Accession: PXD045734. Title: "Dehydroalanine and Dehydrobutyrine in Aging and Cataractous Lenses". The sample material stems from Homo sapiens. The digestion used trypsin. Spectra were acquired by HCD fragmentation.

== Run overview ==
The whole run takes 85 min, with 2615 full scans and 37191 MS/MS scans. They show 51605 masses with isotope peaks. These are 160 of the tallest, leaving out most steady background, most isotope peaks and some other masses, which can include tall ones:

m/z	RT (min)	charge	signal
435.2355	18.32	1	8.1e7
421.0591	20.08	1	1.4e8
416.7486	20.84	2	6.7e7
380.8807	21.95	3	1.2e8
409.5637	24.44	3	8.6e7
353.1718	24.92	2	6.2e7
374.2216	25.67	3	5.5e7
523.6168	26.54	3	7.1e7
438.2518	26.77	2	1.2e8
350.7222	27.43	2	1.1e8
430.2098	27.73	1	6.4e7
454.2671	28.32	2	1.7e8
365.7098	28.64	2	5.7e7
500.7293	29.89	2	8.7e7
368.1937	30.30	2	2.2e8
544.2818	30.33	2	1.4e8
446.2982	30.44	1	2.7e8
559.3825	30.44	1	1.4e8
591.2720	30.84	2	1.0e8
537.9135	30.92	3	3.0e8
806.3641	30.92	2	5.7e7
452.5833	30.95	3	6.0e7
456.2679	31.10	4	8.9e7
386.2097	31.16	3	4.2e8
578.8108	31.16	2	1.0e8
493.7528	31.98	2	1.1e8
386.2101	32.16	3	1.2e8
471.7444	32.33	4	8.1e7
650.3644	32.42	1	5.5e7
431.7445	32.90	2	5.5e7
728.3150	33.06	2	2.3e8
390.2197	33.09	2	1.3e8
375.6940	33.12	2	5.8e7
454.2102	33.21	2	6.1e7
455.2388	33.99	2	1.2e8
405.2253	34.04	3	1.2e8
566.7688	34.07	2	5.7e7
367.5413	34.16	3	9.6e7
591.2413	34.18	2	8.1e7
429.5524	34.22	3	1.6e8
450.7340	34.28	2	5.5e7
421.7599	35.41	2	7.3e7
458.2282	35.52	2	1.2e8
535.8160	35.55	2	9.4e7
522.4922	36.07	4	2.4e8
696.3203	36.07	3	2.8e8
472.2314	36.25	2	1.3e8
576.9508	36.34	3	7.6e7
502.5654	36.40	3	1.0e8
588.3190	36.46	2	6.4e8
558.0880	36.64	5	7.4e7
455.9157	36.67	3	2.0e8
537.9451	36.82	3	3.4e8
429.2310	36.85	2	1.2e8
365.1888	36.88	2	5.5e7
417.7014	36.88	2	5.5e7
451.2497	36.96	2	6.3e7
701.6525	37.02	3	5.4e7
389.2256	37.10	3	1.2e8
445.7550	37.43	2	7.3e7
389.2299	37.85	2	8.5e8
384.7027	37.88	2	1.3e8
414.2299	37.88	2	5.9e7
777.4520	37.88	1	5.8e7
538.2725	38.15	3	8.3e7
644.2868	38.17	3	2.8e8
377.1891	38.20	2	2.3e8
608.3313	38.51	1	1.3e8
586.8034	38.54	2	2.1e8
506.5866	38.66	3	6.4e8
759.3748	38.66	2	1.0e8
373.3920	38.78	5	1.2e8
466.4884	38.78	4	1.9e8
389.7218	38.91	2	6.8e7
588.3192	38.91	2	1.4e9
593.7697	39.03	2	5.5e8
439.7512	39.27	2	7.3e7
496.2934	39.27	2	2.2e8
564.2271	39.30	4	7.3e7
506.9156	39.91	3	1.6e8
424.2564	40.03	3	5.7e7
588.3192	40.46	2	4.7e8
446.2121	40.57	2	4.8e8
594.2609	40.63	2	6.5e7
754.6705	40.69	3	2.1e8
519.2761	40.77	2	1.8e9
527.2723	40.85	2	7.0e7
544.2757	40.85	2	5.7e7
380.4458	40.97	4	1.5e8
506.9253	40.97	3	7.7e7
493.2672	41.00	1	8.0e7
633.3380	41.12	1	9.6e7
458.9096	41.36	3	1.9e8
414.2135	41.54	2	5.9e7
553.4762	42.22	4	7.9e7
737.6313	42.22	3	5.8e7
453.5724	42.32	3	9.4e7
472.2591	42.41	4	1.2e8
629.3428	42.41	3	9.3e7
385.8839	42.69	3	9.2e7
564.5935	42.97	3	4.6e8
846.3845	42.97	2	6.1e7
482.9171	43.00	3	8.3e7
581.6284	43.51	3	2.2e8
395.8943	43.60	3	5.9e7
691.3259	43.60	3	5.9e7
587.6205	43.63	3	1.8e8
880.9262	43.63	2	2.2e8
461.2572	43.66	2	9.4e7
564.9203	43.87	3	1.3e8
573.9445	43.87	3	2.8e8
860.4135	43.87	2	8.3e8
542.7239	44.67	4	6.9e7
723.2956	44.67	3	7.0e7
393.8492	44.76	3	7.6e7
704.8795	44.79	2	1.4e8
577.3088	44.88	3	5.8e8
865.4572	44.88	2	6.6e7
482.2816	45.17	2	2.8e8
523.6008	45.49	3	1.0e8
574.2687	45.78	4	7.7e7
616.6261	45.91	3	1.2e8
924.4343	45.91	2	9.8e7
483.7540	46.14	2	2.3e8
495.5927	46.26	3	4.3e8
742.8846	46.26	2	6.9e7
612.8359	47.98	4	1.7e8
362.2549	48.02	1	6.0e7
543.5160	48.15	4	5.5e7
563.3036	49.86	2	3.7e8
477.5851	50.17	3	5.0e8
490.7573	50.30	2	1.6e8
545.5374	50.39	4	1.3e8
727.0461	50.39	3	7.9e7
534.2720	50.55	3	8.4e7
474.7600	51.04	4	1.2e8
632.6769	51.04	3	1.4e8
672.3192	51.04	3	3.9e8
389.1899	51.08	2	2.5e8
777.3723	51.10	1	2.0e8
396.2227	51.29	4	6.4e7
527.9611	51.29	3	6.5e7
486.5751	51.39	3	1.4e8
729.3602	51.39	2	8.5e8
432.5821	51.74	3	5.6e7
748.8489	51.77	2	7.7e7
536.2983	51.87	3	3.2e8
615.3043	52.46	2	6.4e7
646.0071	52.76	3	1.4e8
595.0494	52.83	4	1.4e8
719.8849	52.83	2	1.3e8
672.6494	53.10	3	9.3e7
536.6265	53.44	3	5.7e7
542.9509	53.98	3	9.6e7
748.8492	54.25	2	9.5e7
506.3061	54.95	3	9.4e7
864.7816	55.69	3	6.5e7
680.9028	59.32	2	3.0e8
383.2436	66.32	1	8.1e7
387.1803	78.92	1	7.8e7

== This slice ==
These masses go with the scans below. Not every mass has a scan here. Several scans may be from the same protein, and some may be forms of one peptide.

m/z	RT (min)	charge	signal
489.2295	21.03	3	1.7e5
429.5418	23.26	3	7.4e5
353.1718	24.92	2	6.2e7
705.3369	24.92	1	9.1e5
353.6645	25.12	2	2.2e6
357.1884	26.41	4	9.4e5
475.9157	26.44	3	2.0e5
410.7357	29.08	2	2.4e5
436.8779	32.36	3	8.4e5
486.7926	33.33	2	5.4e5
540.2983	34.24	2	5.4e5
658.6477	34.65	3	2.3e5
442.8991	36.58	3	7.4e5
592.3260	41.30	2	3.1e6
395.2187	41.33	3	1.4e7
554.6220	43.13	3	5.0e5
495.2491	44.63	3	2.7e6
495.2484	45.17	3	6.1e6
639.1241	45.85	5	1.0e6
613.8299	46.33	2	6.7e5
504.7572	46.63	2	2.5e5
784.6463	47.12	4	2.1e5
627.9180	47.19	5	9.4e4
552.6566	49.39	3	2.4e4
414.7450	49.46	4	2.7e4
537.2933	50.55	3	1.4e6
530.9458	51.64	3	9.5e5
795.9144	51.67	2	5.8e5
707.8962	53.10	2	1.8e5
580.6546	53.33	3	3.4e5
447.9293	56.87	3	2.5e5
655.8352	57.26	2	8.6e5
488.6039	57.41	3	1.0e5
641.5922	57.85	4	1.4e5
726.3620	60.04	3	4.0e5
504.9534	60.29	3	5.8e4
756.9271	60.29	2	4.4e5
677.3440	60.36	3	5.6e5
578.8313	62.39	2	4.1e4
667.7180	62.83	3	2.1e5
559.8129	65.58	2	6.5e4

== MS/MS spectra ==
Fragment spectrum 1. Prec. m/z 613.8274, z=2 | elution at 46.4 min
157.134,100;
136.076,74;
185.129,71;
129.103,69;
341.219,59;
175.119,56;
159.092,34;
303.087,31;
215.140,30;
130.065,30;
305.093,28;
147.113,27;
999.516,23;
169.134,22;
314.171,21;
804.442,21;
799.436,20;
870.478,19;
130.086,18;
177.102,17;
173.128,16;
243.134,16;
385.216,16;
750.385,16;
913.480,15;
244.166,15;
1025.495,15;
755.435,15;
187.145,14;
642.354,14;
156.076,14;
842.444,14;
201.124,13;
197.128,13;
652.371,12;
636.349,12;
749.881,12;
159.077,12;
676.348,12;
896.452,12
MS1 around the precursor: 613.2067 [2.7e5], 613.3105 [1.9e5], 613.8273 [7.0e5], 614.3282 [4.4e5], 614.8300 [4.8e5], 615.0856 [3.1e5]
Interpretation: ALEAFETFK[Carbamyl]K [0.25]
From: Sorbitol dehydrogenase (SORD, Q00796), if the peptide is right
Assignments:
- y1-18, 129.103
- y1-17, 130.086
- y1, 147.113
- a2, 157.134
- b2, 185.129
- b3, 314.171
- y6, 842.444
- y7-17, 896.452
- y7, 913.480
- y8-17, 1025.495

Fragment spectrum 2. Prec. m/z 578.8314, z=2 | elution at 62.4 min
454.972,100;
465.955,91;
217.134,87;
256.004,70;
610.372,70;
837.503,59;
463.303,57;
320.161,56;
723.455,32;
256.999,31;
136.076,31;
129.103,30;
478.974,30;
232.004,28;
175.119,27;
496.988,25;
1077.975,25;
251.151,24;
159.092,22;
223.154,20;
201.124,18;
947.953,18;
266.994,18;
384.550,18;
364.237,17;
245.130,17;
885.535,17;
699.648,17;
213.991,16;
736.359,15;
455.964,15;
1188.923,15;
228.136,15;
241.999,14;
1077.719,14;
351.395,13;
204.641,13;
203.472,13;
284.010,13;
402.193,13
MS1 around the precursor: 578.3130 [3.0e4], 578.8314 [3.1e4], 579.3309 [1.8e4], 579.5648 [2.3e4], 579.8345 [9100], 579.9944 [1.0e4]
Interpretation: HLLVFINPFG [0.99]
From: Ceramide kinase (CERK, Q8TCT0)
Assignments:
- a2, 223.154
- b2, 251.151
- y3, 320.161
- b3, 364.237
- b4, 463.303
- b5, 610.372
- b6, 723.455
- b7, 837.503

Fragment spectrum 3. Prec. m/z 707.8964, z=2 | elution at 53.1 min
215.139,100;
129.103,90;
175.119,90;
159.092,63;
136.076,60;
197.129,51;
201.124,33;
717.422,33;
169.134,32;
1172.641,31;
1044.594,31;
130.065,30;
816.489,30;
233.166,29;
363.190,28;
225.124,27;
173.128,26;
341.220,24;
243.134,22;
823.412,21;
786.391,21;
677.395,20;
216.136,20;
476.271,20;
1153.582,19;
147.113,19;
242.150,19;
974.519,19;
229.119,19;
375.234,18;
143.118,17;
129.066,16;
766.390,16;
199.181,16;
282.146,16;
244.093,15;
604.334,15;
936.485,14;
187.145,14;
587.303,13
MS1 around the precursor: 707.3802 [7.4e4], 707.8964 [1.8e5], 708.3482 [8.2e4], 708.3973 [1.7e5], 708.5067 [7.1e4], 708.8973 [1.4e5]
Interpretation: EIGADLVLQISKE [0.99]
From: Sorbitol dehydrogenase (SORD, Q00796)
Assignments:
- a2, 215.139
- b2-18, 225.124
- internal-IGA, 242.150
- b2, 243.134
- internal-GAD, 244.093
- b3-18, 282.146
- internal-VLQ, 341.220
- y3, 363.190
- y4, 476.271
- y5-17, 587.303
- y5, 604.334
- y6, 717.422
- y7, 816.489
- y9, 1044.594
- y11, 1172.641

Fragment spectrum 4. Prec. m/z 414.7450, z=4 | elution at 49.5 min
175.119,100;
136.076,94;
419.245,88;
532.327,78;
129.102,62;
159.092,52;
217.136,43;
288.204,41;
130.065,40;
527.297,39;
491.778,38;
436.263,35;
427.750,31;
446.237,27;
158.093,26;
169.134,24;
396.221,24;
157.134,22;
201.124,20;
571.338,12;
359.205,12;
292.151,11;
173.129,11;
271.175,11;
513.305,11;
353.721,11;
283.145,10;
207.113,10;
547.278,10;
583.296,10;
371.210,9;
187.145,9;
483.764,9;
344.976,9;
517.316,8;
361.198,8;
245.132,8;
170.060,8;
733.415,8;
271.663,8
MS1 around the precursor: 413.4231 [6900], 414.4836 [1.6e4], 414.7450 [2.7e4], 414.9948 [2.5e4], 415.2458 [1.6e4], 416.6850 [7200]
Interpretation: KIN[Deamidated]RPMLQAALMLR [0.90]
From: Bifunctional epoxide hydrolase 2 (EPHX2, P34913)
Assignments:
- y1-17, 158.093
- y1, 175.119
- internal-ML-28, 217.136
- internal-ML, 245.132
- y2-17, 271.175
- y2, 288.204
- b6^2, 371.210
- y3, 419.245
- b7^2, 427.750
- b8^2, 491.778
- b9^2, 527.297
- y4, 532.327

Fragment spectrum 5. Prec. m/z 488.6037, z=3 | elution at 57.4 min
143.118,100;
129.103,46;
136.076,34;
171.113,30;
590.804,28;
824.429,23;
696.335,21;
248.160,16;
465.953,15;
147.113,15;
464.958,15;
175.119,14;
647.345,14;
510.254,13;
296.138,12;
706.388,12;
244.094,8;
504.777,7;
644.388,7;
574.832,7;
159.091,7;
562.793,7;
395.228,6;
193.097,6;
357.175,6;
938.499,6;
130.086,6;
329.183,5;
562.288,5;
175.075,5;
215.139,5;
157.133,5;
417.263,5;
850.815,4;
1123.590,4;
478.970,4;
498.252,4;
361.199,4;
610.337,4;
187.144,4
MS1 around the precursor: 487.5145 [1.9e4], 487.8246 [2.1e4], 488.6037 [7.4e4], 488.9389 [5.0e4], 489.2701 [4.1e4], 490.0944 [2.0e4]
Interpretation: GILGN[Deamidated]AIKWN[Deamidated]FTK [0.95]
From: Phospholipid hydroperoxide glutathione peroxidase GPX4 (GPX4, P36969)
Assignments:
- y1-18, 129.103
- y1-17, 130.086
- a2, 143.118
- y1, 147.113
- immonium W, 159.091
- b2, 171.113
- internal-GN[Deamidated]A, 244.094
- y2, 248.160
- internal-LGN[Deamidated]A, 357.175
- y3, 395.228
- y8^2, 504.777
- y4, 510.254
- y9^2, 562.288
- y9^2+i, 562.793
- y10^2, 590.804
- y11^2, 647.345
- y5, 696.335
- y6, 824.429
- y9, 1123.590

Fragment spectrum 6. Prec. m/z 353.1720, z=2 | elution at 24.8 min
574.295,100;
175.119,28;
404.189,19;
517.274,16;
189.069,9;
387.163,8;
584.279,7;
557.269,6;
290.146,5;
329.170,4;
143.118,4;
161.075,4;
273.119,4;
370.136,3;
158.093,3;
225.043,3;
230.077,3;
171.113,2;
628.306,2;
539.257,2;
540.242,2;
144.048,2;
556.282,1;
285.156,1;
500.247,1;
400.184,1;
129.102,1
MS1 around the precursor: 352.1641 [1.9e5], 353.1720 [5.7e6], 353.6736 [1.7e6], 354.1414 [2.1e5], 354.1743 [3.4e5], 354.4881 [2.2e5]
Interpretation: MGASSPR [0.85]
From: Complement receptor type 1 (CR1, P17927)
Assignments:
- y1-17, 158.093
- a2, 161.075
- y1, 175.119
- b2, 189.069
- y5-17, 500.247
- y5, 517.274
- y6-18, 556.282
- y6-17, 557.269
- y6, 574.295

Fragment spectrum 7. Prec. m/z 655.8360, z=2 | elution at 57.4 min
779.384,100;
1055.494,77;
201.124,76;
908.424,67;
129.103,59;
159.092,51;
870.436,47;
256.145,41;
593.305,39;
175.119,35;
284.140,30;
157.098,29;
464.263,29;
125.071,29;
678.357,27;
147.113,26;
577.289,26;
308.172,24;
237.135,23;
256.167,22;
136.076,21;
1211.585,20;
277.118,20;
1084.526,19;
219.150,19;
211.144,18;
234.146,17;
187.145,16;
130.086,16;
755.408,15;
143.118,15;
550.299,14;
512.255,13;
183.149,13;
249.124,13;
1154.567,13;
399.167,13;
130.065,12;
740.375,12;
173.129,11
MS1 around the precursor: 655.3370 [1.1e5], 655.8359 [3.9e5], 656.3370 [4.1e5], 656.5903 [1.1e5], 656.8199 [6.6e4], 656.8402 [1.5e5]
Interpretation: VGVFEWEAFAR [0.99]
From: Phosphoglycerate kinase 1 (PGK1, P00558)
Assignments:
- a2, 129.103
- b2, 157.098
- immonium W, 159.092
- y1, 175.119
- internal-FE-28, 249.124
- b3, 256.167
- internal-FE, 277.118
- y4, 464.263
- y5, 593.305
- y6, 779.384
- y7, 908.424
- y8, 1055.494
- y9, 1154.567
- y10, 1211.585

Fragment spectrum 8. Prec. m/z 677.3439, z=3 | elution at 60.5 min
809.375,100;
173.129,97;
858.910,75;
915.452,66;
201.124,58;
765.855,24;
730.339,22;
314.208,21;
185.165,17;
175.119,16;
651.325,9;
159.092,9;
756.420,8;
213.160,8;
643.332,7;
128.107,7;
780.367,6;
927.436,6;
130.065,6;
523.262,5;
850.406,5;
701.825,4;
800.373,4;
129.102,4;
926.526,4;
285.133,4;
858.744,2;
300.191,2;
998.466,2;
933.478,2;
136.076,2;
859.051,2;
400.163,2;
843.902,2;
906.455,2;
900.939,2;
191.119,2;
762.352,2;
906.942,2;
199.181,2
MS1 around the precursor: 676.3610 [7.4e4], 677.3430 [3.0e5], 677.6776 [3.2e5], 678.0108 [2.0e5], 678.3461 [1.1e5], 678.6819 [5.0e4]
Interpretation: not identified

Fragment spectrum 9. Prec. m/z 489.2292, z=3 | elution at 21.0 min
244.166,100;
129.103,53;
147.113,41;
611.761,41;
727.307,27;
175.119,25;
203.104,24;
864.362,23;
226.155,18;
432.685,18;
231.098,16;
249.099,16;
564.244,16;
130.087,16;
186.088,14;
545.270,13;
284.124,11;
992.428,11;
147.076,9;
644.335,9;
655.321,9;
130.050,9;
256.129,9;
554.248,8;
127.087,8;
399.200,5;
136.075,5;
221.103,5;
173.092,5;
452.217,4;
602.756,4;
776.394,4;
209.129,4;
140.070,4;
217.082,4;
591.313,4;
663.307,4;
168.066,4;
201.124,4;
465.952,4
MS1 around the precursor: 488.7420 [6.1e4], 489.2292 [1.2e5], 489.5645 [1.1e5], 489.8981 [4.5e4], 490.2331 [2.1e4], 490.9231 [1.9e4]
Interpretation: TQ[Deamidated]QHYYERDPK [0.95]
From: Glycogen phosphorylase, brain form (PYGB, P11216)
Assignments:
- y1-18, 129.103
- y1-17, 130.087
- immonium Y, 136.075
- y1, 147.113
- a2, 203.104
- y2-18, 226.155
- b2, 231.098
- y2, 244.166
- b8^2, 554.248
- internal-YERD, 564.244
- b9-18^2, 602.756
- b9^2, 611.761
- y5, 644.335

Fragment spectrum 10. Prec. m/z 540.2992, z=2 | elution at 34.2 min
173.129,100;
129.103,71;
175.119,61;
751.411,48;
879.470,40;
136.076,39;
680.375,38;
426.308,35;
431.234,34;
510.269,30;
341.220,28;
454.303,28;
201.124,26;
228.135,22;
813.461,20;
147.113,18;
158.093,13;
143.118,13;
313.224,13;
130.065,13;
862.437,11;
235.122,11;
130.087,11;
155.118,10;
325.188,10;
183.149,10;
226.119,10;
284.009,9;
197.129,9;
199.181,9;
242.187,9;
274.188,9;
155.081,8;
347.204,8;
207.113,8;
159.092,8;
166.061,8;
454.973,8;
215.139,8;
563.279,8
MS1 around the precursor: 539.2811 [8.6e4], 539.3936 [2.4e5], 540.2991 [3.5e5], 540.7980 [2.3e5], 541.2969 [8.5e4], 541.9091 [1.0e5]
Interpretation: SIQAGIYATR [0.99]
From: Sorbitol dehydrogenase (SORD, Q00796)
Assignments:
- immonium Y, 136.076
- y1-17, 158.093
- a2, 173.129
- y1, 175.119
- b2, 201.124
- y3, 347.204
- y8-18^2, 431.234
- y4, 510.269
- y6, 680.375
- y7, 751.411
- y8-17, 862.437
- y8, 879.470

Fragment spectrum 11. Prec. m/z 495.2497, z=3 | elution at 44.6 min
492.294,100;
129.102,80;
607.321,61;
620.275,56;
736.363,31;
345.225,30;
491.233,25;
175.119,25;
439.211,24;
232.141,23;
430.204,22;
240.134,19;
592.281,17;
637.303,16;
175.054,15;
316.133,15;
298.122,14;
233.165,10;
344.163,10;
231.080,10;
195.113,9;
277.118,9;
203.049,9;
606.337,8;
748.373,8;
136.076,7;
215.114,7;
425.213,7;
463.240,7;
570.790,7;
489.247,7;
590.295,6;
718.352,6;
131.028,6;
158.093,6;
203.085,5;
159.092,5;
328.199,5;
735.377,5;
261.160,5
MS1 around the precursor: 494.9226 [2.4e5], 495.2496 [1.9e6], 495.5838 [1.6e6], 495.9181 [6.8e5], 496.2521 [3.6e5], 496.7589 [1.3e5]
Interpretation: unknown

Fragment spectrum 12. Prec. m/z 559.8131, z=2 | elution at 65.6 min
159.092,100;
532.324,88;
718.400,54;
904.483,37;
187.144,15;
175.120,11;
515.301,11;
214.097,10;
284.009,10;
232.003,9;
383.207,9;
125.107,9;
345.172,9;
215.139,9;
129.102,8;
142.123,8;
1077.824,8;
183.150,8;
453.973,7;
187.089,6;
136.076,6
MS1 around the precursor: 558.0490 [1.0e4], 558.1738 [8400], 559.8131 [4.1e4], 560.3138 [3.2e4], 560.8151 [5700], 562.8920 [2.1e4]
Interpretation: LTWWPLFR [0.99]
From: Sodium/potassium/calcium exchanger 2 (SLC24A2, Q9UI40) (or a close relative)
Assignments:
- immonium W, 159.092
- y1, 175.120
- a2, 187.144
- b2, 215.139
- b3-18, 383.207
- y4-17, 515.301
- y4, 532.324
- y5, 718.400
- y6, 904.483

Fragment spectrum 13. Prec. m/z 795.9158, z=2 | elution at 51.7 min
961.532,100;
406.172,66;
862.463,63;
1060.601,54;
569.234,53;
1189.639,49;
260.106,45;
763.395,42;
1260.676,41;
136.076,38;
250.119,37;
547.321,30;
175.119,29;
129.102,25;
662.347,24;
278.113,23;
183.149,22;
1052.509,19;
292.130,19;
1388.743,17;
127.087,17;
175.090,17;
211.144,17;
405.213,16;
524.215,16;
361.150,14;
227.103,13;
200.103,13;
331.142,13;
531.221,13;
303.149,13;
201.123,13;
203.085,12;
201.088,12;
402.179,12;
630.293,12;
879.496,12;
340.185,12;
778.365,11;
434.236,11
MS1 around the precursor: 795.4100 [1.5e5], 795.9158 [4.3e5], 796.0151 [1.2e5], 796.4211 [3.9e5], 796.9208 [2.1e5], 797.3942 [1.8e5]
Interpretation: AMGAAQ[Deamidated]VVVTDLSATR [0.99]
From: Sorbitol dehydrogenase (SORD, Q00796)
Assignments:
- a2, 175.090
- y1, 175.119
- internal-GAA, 200.103
- internal-AQ[Deamidated], 201.088
- internal-VT, 201.123
- b2, 203.085
- b3, 260.106
- a4, 303.149
- b4, 331.142
- b5, 402.179
- y4, 434.236
- b6, 531.221
- y5, 547.321
- b7, 630.293
- y6, 662.347
- y7, 763.395
- y8, 862.463
- y9, 961.532
- y10, 1060.601
- y11, 1189.639
- y12, 1260.676
- y14, 1388.743

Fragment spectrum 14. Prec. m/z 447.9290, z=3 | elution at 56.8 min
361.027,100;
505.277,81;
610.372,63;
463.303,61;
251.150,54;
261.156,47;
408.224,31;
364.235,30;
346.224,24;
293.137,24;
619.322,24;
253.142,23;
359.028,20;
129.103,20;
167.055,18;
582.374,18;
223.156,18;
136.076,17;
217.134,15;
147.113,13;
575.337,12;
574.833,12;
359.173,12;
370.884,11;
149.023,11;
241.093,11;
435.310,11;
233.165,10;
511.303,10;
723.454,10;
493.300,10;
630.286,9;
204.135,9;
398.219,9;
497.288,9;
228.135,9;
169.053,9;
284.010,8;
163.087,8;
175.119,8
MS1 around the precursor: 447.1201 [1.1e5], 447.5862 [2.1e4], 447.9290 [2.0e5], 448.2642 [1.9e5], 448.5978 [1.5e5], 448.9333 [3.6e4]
Compared with scan 2, this peptide measures about 185.12 Da heavier. Shared peaks include that scan's b2, b3, b4, b5 and b6. Shifted by that mass: that scan's y3 to 505.277 (y5 here).
Interpretation: HLLVFINPFGGK [0.99]
From: Ceramide kinase (CERK, Q8TCT0)
Assignments:
- y1-18, 129.103
- y1, 147.113
- y2, 204.135
- a2, 223.156
- internal-IN, 228.135
- b2, 251.150
- y5^2, 253.142
- y3, 261.156
- b3-18, 346.224
- internal-NPF, 359.173
- b3, 364.235
- y4, 408.224
- a4, 435.310
- b4, 463.303
- y5, 505.277
- a5, 582.374
- b5, 610.372
- y6, 619.322
- b6, 723.454

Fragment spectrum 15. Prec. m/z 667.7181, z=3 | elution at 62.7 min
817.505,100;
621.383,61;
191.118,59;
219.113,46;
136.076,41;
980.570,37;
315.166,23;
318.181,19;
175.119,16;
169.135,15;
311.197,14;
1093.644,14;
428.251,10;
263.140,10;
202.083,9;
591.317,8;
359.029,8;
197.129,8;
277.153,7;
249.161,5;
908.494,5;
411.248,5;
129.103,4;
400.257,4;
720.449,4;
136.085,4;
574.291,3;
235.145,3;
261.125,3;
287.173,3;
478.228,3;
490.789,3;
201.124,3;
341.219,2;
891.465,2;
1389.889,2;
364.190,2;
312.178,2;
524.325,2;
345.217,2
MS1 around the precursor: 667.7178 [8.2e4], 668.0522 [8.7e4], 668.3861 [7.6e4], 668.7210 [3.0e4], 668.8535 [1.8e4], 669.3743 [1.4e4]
Interpretation: AFVYLSNLLYPVPLVHR [0.99]
From: Kinesin-like protein KIF1A (KIF1A, Q12756)
Assignments:
- immonium Y, 136.076
- internal-PV-28, 169.135
- y1, 175.119
- a2, 191.118
- internal-PV, 197.129
- internal-LS, 201.124
- internal-SN, 202.083
- b2, 219.113
- internal-VY-28, 235.145
- internal-YL-28, 249.161
- internal-YP, 261.125
- internal-VY, 263.140
- internal-YL, 277.153
- y5^2, 311.197
- y2, 312.178
- internal-LSN, 315.166
- b3, 318.181
- internal-NLL, 341.219
- internal-YLS, 364.190
- y3, 411.248
- internal-LSNL, 428.251
- internal-YLSN, 478.228
- y8^2, 490.789
- y4, 524.325
- y5, 621.383
- y6, 720.449
- y7, 817.505
- b8-17, 891.465
- b8, 908.494
- y8, 980.570
- y9, 1093.644

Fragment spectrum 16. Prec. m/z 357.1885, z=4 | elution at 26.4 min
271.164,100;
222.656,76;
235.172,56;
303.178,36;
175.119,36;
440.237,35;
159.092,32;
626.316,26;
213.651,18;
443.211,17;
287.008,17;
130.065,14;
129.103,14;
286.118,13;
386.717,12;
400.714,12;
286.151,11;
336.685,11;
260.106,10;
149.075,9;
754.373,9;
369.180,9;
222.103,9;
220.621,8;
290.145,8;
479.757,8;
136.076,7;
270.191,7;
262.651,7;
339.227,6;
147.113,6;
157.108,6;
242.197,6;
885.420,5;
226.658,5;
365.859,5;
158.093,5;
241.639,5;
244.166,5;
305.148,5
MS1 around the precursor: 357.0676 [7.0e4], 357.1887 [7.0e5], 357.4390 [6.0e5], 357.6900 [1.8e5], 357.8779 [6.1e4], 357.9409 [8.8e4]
Interpretation: RIRDMQWHQR [0.99]
From: Beta-crystallin B2 (CRYBB2, P43320)
Assignments:
- y1-18, 157.108
- y1-17, 158.093
- immonium W, 159.092
- y1, 175.119
- b3^2, 213.651
- y3^2, 220.621
- a2, 242.197
- internal-MQ, 260.106
- b4-17^2, 262.651
- b2, 270.191
- b4^2, 271.164
- y2-17, 286.151
- y2, 303.178
- y4-17^2, 305.148
- b5^2, 336.685
- y5-17^2, 369.180
- b6^2, 400.714
- y3, 440.237
- y6^2, 443.211
- y4, 626.316
- y5, 754.373
- y6, 885.420

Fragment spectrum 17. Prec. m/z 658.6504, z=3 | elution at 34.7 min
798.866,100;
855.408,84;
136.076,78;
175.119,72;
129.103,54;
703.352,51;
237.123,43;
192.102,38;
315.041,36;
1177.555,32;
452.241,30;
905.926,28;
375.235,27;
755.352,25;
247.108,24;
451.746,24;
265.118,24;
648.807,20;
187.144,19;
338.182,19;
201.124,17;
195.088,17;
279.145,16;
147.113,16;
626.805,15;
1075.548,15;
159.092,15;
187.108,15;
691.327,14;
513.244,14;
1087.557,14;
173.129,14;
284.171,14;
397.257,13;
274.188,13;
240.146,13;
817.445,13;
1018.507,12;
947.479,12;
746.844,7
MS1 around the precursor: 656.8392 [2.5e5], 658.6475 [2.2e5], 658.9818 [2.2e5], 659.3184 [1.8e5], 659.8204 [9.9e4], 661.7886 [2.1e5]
Interpretation: YTISQEAYDQ[Deamidated]RQDTVR [0.50] or YTISQEAYDQRQ[Deamidated]DTVR [0.45]
From: Tubulin-folding cofactor B (TBCB, Q99426)
Assignments, assuming the first:
- immonium Y, 136.076
- internal-IS-28, 173.129
- y1, 175.119
- internal-IS, 201.124
- a2, 237.123
- b2-18, 247.108
- b2, 265.118
- y2, 274.188
- y3, 375.235
- y7^2, 452.241
- y10^2, 626.805
- y11^2, 691.327
- y12-17^2, 746.844
- y12^2, 755.352
- y13^2, 798.866
- y14^2, 855.408
- y15^2, 905.926
- y8, 1018.507

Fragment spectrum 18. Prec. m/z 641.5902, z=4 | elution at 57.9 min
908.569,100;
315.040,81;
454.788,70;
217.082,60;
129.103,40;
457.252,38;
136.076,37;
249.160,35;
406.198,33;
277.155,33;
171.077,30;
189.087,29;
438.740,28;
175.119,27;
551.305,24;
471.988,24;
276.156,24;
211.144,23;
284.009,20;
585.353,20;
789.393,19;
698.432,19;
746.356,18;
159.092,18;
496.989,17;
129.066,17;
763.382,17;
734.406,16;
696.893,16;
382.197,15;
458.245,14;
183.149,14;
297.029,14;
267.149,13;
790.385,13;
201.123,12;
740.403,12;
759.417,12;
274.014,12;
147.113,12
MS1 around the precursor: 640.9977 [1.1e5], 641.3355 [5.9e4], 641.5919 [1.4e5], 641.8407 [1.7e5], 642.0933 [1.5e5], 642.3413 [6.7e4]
Interpretation: TN[Deamidated]FFGTRDVC[Carbamidomethyl]TELLPLIKPQGR [0.85]
From: Carbonyl reductase [NADPH] 1 (CBR1, P16152)
Assignments:
- y1, 175.119
- a2, 189.087
- b2, 217.082
- y8^2, 454.788
- y4, 457.252
- y5, 585.353
- y6, 698.432
- y8, 908.569

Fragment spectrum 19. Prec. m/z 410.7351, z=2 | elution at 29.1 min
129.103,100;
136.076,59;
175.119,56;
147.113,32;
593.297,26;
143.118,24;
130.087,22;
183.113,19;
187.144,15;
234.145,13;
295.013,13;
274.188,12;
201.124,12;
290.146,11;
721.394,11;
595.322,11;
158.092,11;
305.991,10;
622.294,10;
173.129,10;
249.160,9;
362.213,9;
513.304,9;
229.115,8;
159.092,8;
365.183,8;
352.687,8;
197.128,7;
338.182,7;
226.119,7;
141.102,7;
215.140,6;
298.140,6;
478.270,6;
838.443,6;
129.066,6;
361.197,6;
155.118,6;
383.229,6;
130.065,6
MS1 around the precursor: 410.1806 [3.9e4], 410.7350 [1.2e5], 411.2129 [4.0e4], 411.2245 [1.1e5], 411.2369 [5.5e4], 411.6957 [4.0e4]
Interpretation: VKDLMSK [0.99]
From: Phosphoglycerate kinase 1 (PGK1, P00558)
Assignments:
- y1-18, 129.103
- y1-17, 130.087
- y1, 147.113
- y2, 234.145
- y6-17^2, 352.687
- y6^2, 361.197
- y3, 365.183
- y4, 478.270
- y5, 593.297
- y6, 721.394

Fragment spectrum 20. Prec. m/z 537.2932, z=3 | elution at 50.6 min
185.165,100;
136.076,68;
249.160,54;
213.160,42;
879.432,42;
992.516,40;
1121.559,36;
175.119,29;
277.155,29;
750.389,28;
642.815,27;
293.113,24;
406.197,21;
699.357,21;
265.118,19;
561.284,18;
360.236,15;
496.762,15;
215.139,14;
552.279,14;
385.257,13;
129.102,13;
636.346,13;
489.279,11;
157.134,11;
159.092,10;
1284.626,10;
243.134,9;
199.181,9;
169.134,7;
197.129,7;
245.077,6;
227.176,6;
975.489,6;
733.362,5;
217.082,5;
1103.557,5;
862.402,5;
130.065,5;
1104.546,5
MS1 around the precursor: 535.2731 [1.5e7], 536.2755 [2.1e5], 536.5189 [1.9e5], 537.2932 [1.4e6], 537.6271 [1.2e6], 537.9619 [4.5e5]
Interpretation: VILYELENFQ[Deamidated]GKR [0.99]
From: Beta-crystallin B3 (CRYBB3, P26998)
Assignments:
- immonium Y, 136.076
- y1, 175.119
- a2, 185.165
- internal-IL-28, 199.181
- b2, 213.160
- internal-EL-28, 215.139
- internal-IL, 227.176
- internal-EL, 243.134
- internal-LY-28, 249.160
- internal-YE-28, 265.118
- internal-LY, 277.155
- internal-YE, 293.113
- y3, 360.236
- internal-LYE, 406.197
- y4, 489.279
- y8^2, 496.762
- y9-18^2, 552.279
- y9^2, 561.284
- y5, 636.346
- y10^2, 642.815
- y11^2, 699.357
- y6-17, 733.362
- y6, 750.389
- y7-17, 862.402
- y7, 879.432
- y8-17, 975.489
- y8, 992.516
- y9, 1121.559
- y10, 1284.626

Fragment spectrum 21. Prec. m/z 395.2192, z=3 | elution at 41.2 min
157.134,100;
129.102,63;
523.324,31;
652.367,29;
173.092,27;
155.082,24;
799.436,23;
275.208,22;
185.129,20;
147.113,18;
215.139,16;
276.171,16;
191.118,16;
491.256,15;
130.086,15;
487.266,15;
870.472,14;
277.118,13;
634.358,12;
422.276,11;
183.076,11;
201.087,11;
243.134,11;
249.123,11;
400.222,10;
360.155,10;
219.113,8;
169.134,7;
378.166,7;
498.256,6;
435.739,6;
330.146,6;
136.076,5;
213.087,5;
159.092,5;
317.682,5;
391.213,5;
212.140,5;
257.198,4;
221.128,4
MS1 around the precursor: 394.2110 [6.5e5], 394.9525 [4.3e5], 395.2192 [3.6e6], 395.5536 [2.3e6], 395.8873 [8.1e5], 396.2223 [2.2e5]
Interpretation: ALEAFETFKK [0.99]
From: Sorbitol dehydrogenase (SORD, Q00796)
Assignments:
- y1-18, 129.102
- y1-17, 130.086
- y1, 147.113
- a2, 157.134
- internal-EA-28, 173.092
- internal-EA-18, 183.076
- b2, 185.129
- internal-AF-28, 191.118
- internal-EA, 201.087
- internal-LE-28, 215.139
- internal-AF, 219.113
- internal-TF-28, 221.128
- internal-LE, 243.134
- internal-TF, 249.123
- y2-18, 257.198
- y2, 275.208
- internal-FK, 276.171
- internal-FE, 277.118
- y5-18^2, 317.682
- internal-FET-18, 360.155
- internal-FET, 378.166
- y6-18^2, 391.213
- y6^2, 400.222
- y3, 422.276
- y7^2, 435.739
- y8-18^2, 491.256
- y4, 523.324
- y5-18, 634.358
- y5, 652.367
- y6, 799.436
- y7, 870.472

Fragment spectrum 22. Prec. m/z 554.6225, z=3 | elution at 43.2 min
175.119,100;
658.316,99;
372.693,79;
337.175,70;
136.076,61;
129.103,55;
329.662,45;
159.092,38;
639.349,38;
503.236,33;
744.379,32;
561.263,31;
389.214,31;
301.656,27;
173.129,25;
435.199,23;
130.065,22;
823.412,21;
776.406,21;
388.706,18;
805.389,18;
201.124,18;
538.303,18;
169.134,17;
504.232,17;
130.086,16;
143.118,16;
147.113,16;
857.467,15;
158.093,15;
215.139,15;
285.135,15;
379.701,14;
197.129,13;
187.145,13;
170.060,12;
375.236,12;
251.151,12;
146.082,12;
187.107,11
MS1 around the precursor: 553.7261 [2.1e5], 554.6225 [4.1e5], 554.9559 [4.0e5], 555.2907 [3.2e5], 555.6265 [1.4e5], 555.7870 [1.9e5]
Interpretation: HLDHVAALFPGDVDR [0.99]
From: Glycogen phosphorylase, brain form (PYGB, P11216)
Assignments:
- y1-17, 158.093
- y1, 175.119
- b2, 251.151
- b5^2, 301.656
- y6^2, 329.662
- b6^2, 337.175
- b7^2, 372.693
- y3, 389.214
- b4, 503.236
- y5, 561.263
- y6, 658.316
- b7, 744.379
- y7, 805.389
- b8, 857.467

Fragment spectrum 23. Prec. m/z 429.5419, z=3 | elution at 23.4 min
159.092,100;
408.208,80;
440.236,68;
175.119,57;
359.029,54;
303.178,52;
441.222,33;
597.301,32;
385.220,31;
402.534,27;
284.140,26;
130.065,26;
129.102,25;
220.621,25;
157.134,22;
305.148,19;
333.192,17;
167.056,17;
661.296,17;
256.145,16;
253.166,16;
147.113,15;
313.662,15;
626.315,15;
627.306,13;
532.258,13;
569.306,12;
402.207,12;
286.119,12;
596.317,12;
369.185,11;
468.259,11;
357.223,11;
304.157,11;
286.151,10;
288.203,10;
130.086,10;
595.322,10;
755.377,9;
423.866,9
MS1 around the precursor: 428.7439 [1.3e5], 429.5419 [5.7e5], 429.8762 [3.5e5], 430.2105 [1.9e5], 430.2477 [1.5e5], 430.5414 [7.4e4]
Relative to scan 16, this peptide measures about 139.12 Da lighter. Shared peaks include that scan's y1, y2, y3, y3^2 and y4.
Interpretation: IRDM[Oxidation]Q[Deamidated]WHQR [0.75]
From: Beta-crystallin B2 (CRYBB2, P43320), if the peptide is right
Assignments:
- immonium W, 159.092
- y1, 175.119
- y3^2, 220.621
- b2-17, 253.166
- y2-17, 286.151
- y2, 303.178
- y4-17^2, 305.148
- y4^2, 313.662
- a3, 357.223
- b3, 385.220
- parent-64^3, 408.208
- parent-17^3, 423.866
- y3, 440.236
- b4-64, 468.259
- b4, 532.258
- b5-64, 597.301
- y4, 626.315
- b5, 661.296

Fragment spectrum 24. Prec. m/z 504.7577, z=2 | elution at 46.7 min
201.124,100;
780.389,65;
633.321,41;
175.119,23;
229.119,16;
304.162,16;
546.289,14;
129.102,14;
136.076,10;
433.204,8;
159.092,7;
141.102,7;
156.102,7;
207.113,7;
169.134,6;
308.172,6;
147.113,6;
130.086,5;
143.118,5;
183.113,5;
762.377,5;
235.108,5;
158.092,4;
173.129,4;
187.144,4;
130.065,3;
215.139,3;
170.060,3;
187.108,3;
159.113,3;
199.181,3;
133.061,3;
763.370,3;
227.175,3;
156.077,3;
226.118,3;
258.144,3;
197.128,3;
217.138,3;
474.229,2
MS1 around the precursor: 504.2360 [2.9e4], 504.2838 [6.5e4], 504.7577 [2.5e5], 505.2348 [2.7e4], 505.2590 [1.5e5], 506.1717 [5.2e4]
Interpretation: DIFSLEER [0.99]
From: Sodium/potassium/calcium exchanger 2 (SLC24A2, Q9UI40)
Assignments:
- y1-17, 158.092
- y1, 175.119
- a2, 201.124
- internal-FS-28, 207.113
- b2, 229.119
- internal-FS, 235.108
- y2, 304.162
- y3, 433.204
- y4, 546.289
- y5, 633.321
- y6-18, 762.377
- y6-17, 763.370
- y6, 780.389

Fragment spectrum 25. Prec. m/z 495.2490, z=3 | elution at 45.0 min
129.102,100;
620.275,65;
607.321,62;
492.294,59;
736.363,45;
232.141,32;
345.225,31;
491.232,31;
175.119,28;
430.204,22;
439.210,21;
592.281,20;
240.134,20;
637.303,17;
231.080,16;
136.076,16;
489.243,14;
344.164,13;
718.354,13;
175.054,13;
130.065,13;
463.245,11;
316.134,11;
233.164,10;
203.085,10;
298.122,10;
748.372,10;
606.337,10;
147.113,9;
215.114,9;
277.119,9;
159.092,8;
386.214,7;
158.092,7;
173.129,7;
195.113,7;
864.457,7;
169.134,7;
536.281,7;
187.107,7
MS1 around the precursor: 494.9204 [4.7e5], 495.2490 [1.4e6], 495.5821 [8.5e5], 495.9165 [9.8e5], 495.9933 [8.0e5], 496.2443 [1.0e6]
Interpretation: no reliable match

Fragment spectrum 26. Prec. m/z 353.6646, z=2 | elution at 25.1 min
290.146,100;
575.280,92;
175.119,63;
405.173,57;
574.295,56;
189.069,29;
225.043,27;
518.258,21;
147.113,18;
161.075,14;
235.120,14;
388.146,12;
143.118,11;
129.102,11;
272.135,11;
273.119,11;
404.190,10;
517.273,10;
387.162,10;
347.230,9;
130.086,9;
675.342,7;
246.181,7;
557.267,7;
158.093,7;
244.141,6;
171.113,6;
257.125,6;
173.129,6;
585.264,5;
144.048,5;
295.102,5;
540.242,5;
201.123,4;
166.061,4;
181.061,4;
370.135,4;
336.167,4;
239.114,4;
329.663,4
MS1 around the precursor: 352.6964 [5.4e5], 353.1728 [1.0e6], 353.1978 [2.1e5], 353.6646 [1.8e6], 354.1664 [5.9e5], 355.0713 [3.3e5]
Interpretation: no peptide assigned

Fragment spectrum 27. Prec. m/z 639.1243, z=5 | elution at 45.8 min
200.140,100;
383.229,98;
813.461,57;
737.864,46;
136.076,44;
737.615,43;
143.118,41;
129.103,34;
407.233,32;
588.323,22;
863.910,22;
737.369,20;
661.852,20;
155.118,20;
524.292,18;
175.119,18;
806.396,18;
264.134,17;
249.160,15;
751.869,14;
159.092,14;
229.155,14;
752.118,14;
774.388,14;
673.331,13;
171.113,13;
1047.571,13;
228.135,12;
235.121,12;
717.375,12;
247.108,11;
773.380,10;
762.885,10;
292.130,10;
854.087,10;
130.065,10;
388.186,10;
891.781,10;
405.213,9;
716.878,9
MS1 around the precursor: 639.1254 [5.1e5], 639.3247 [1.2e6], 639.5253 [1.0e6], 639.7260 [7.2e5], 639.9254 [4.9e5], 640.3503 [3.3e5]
Interpretation: GLQYLLEK[Carbamidomethyl]GDYKDSSDFGAPHPQVQSVR [0.10] or GLQYLLEKGDYK[Carbamidomethyl]DSSDFGAPHPQVQSVR [0.10] or GLQYLLEKGD[Carbamidomethyl]YKDSSDFGAPHPQVQSVR [0.05] or GLQYLLE[Carbamidomethyl]KGDYKDSSDFGAPHPQVQSVR [0.05]
From: Beta-crystallin B2 (CRYBB2, P43320), if the peptide is right
Assignments, assuming the first:
- immonium Y, 136.076
- a2, 143.118
- b2, 171.113
- y1, 175.119
- internal-LQY, 405.213
- y7^2, 407.233
- y9^2, 524.292
- y11^2, 588.323
- y12^2, 661.852
- y18^3, 673.331
- y14^2, 762.885
- y15^2, 806.396
- y7, 813.461
- y16^2, 863.910
- y9, 1047.571

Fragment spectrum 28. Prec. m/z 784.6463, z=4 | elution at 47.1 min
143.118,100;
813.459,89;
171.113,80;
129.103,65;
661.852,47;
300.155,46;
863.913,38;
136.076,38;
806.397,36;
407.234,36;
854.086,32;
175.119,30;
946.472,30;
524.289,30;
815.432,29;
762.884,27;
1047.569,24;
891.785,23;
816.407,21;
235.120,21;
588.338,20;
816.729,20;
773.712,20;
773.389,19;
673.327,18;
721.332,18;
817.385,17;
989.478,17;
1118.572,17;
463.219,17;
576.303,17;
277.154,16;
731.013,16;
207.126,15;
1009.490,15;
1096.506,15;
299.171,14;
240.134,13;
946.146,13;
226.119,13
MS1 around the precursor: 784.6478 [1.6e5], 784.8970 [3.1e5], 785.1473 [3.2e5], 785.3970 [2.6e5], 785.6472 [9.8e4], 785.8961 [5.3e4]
Interpretation: GLQ[Deamidated]YLLEKGDYKDSSDFGAPHPQVQSVR [0.98]
From: Beta-crystallin B2 (CRYBB2, P43320)
Assignments:
- immonium Y, 136.076
- a2, 143.118
- b2, 171.113
- y1, 175.119
- internal-PH-28, 207.126
- internal-PQ, 226.119
- internal-PH, 235.120
- internal-YL, 277.154
- b3, 300.155
- y7^2, 407.234
- b4, 463.219
- y9^2, 524.289
- b5, 576.303
- y12^2, 661.852
- b13^2, 762.884
- b14^2, 806.397
- y7, 813.459
- y23^3, 854.086
- y16^2, 863.913
- y24^3, 891.785
- y25^3, 946.146
- y25^3+i, 946.472
- y9, 1047.569
- b10, 1118.572

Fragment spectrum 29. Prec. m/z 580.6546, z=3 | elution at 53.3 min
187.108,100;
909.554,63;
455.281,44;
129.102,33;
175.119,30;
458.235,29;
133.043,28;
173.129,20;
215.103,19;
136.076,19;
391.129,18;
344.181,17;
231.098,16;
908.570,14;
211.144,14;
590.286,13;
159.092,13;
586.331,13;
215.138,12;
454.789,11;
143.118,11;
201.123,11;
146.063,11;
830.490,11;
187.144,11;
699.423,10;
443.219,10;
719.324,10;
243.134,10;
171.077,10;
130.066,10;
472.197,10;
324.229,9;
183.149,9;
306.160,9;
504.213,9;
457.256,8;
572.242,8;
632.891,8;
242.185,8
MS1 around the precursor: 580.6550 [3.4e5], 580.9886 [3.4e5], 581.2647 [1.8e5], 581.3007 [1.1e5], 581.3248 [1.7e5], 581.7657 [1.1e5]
Interpretation: DVC[Carbamidomethyl]TELLPLIKPQ[Deamidated]GR [0.95]
From: Carbonyl reductase [NADPH] 1 (CBR1, P16152)
Assignments:
- immonium C(cam), 133.043
- y1, 175.119
- internal-LP-28, 183.149
- a2, 187.108
- internal-LP, 211.144
- b2, 215.103
- internal-EL-28, 215.138
- internal-TE, 231.098
- internal-IK, 242.185
- internal-EL, 243.134
- internal-LLP, 324.229
- internal-TEL, 344.181
- internal-C[Carbamidomethyl]TE, 391.129
- y8^2, 455.281
- y4, 458.235
- internal-C[Carbamidomethyl]TEL, 504.213
- y5, 586.331
- y11^2, 632.891
- y6, 699.423
- y8, 909.554

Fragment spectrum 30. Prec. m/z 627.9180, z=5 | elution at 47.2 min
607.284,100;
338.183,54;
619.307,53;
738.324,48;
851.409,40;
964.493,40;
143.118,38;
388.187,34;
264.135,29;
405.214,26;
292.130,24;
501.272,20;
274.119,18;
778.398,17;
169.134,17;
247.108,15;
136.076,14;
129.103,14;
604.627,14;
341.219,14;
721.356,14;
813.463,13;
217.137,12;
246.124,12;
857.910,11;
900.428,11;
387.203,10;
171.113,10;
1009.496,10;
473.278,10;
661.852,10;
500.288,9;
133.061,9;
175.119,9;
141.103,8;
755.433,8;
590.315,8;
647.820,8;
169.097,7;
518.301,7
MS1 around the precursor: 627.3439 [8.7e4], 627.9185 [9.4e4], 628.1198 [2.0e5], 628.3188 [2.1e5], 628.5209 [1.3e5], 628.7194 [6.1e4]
Interpretation: GLQYLLEKGDYKDSSDFGAPHPQVQSVR at M+1 [0.40]
From: Beta-crystallin B2 (CRYBB2, P43320), if the peptide is right
Assignments:
- immonium Y, 136.076
- a2, 143.118
- b2, 171.113
- y1, 175.119
- b8^2, 473.278
- y12^2, 661.852
- y7, 813.463
- y18^2, 1009.496

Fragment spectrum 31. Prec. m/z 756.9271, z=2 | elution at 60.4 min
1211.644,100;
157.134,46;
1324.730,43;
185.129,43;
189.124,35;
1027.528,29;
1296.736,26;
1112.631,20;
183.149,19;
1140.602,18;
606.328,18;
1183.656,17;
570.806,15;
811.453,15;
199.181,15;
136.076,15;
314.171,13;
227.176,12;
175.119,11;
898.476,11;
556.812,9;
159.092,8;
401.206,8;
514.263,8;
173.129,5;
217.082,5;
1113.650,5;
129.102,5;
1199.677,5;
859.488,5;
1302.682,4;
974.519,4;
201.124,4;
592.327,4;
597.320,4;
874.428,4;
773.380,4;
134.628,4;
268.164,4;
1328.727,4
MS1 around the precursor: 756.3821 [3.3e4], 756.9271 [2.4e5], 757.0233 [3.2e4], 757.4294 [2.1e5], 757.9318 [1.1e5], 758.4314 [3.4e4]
Interpretation: ALESPERPFLAILG [0.99]
From: Phosphoglycerate kinase 1 (PGK1, P00558)
Assignments:
- a2, 157.134
- b2, 185.129
- y2, 189.124
- internal-IL-28, 199.181
- internal-ES, 217.082
- internal-IL, 227.176
- b3, 314.171
- b4, 401.206
- b9^2, 514.263
- b10^2, 570.806
- b11-18^2, 597.320
- b11^2, 606.328
- b9, 1027.528
- y10, 1112.631
- b10, 1140.602
- a11, 1183.656
- y11, 1199.677
- b11, 1211.644
- a12, 1296.736
- b12, 1324.730
- y12, 1328.727

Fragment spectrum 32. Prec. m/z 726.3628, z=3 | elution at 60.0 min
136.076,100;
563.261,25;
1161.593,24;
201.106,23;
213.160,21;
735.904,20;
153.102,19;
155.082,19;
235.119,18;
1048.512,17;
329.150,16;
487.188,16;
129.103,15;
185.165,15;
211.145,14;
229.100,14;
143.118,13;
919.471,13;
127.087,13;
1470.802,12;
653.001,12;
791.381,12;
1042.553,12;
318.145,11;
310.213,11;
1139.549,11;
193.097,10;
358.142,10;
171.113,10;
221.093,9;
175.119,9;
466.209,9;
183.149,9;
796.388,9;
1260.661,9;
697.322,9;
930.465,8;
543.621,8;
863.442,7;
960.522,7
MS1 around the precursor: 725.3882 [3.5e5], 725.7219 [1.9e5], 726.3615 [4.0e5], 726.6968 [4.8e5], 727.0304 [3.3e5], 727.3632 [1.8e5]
Interpretation: YGPMEEPLVIEKDLPHYF [0.99]
From: Phospholipid hydroperoxide glutathione peroxidase GPX4 (GPX4, P36969)
Assignments:
- internal-GP-28, 127.087
- immonium Y, 136.076
- internal-GP, 155.082
- internal-PL-28, 183.149
- internal-LV-28, 185.165
- a2, 193.097
- internal-PM-28, 201.106
- internal-PL, 211.145
- internal-LV, 213.160
- b2, 221.093
- internal-PM, 229.100
- internal-PH, 235.119
- internal-PLV, 310.213
- b3, 318.145
- y2, 329.150
- internal-PME, 358.142
- y3, 466.209
- internal-PMEE, 487.188
- y4, 563.261
- y16^3, 653.001
- internal-PMEEPL, 697.322
- y12^2, 735.904
- y6, 791.381
- y7, 919.471
- y15^2, 930.465
- y8, 1048.512
- y9, 1161.593
- y10, 1260.661
- y12, 1470.802

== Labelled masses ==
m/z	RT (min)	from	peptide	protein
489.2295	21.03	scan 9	TQ[Deamidated]QHYYERDPK	PYGB
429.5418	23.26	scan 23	IRDM[Oxidation]Q[Deamidated]WHQR (uncertain)	CRYBB2, if the peptide is right
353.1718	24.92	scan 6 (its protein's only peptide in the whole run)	MGASSPR	CR1 (rests on one peptide)
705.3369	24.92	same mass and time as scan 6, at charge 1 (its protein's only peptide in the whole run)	MGASSPR	CR1 (rests on one peptide)
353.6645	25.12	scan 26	unlabelled	-
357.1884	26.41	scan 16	RIRDMQWHQR	CRYBB2
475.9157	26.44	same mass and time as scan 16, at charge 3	RIRDMQWHQR	CRYBB2
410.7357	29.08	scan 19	VKDLMSK	PGK1
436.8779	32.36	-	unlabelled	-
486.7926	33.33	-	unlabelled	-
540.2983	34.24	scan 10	SIQAGIYATR	SORD
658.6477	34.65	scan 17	YTISQEAYDQ[Deamidated]RQDTVR (site uncertain)	TBCB
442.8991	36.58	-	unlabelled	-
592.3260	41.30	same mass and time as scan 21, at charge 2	ALEAFETFKK	SORD
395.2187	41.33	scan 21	ALEAFETFKK	SORD
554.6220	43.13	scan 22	HLDHVAALFPGDVDR	PYGB
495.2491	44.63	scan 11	unlabelled	-
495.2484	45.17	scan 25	unlabelled	-
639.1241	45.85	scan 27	GLQYLLEK[Carbamidomethyl]GDYKDSSDFGAPHPQVQSVR (only a guess)	CRYBB2, if the peptide is right
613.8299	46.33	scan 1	ALEAFETFK[Carbamyl]K (only a guess)	SORD, if the peptide is right
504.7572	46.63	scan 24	DIFSLEER	SLC24A2
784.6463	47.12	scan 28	GLQ[Deamidated]YLLEKGDYKDSSDFGAPHPQVQSVR	CRYBB2
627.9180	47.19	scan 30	GLQYLLEKGDYKDSSDFGAPHPQVQSVR at M+1 (only a guess)	CRYBB2, if the peptide is right
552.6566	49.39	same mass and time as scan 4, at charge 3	KIN[Deamidated]RPMLQAALMLR	EPHX2
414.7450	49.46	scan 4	KIN[Deamidated]RPMLQAALMLR	EPHX2
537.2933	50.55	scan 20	VILYELENFQ[Deamidated]GKR	CRYBB3
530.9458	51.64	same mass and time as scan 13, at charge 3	AMGAAQ[Deamidated]VVVTDLSATR	SORD
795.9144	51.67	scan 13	AMGAAQ[Deamidated]VVVTDLSATR	SORD
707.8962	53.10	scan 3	EIGADLVLQISKE	SORD
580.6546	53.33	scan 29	DVC[Carbamidomethyl]TELLPLIKPQ[Deamidated]GR	CBR1
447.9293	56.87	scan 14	HLLVFINPFGGK	CERK
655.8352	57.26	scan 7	VGVFEWEAFAR	PGK1
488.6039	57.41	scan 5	GILGN[Deamidated]AIKWN[Deamidated]FTK	GPX4
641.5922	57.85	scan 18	TN[Deamidated]FFGTRDVC[Carbamidomethyl]TELLPLIKPQGR	CBR1
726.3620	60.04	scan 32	YGPMEEPLVIEKDLPHYF	GPX4
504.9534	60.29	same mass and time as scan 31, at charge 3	ALESPERPFLAILG	PGK1
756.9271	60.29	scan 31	ALESPERPFLAILG	PGK1
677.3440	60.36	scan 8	unlabelled	-
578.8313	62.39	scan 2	HLLVFINPFG	CERK
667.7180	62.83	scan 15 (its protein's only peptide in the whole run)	AFVYLSNLLYPVPLVHR	KIF1A (rests on one peptide)
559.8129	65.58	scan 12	LTWWPLFR	SLC24A2 (or a close relative)

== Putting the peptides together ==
- Scans 2 and 14: 2 peptides of Ceramide kinase (CERK, Q8TCT0). These scans cover residues 132-143 of its 537 residues.
- Scans 3, 10, 13 and 21: 4 peptides of Sorbitol dehydrogenase (SORD, Q00796). These scans cover residues 194-209, 215-227, 256-265 and 331-340 of its 357 residues. Scan 1 may belong here too.
- Scans 5 and 32: 2 peptides of Phospholipid hydroperoxide glutathione peroxidase GPX4 (GPX4, P36969). These scans cover residues 155-167 and 180-197 of its 197 residues.
- Scans 7, 19 and 31: 3 peptides of Phosphoglycerate kinase 1 (PGK1, P00558). These scans cover residues 200-213, 266-272 and 340-350 of its 417 residues.
- Scans 9 and 22: 2 peptides of Glycogen phosphorylase, brain form (PYGB, P11216). These scans cover residues 71-81 and 411-425 of its 843 residues.
- Scans 12 and 24: 2 peptides of Sodium/potassium/calcium exchanger 2 (SLC24A2, Q9UI40). These scans cover residues 123-130 and 233-240 of its 661 residues. 1 of the peptides could also come from a close relative.
- Scans 16 and 28: 2 peptides of Beta-crystallin B2 (CRYBB2, P43320). These scans cover residues 161-198 of its 205 residues. Scans 23, 27 and 30 may belong here too.
- Scans 18 and 29: 2 peptides of Carbonyl reductase [NADPH] 1 (CBR1, P16152). These scans cover residues 113-134 of its 277 residues.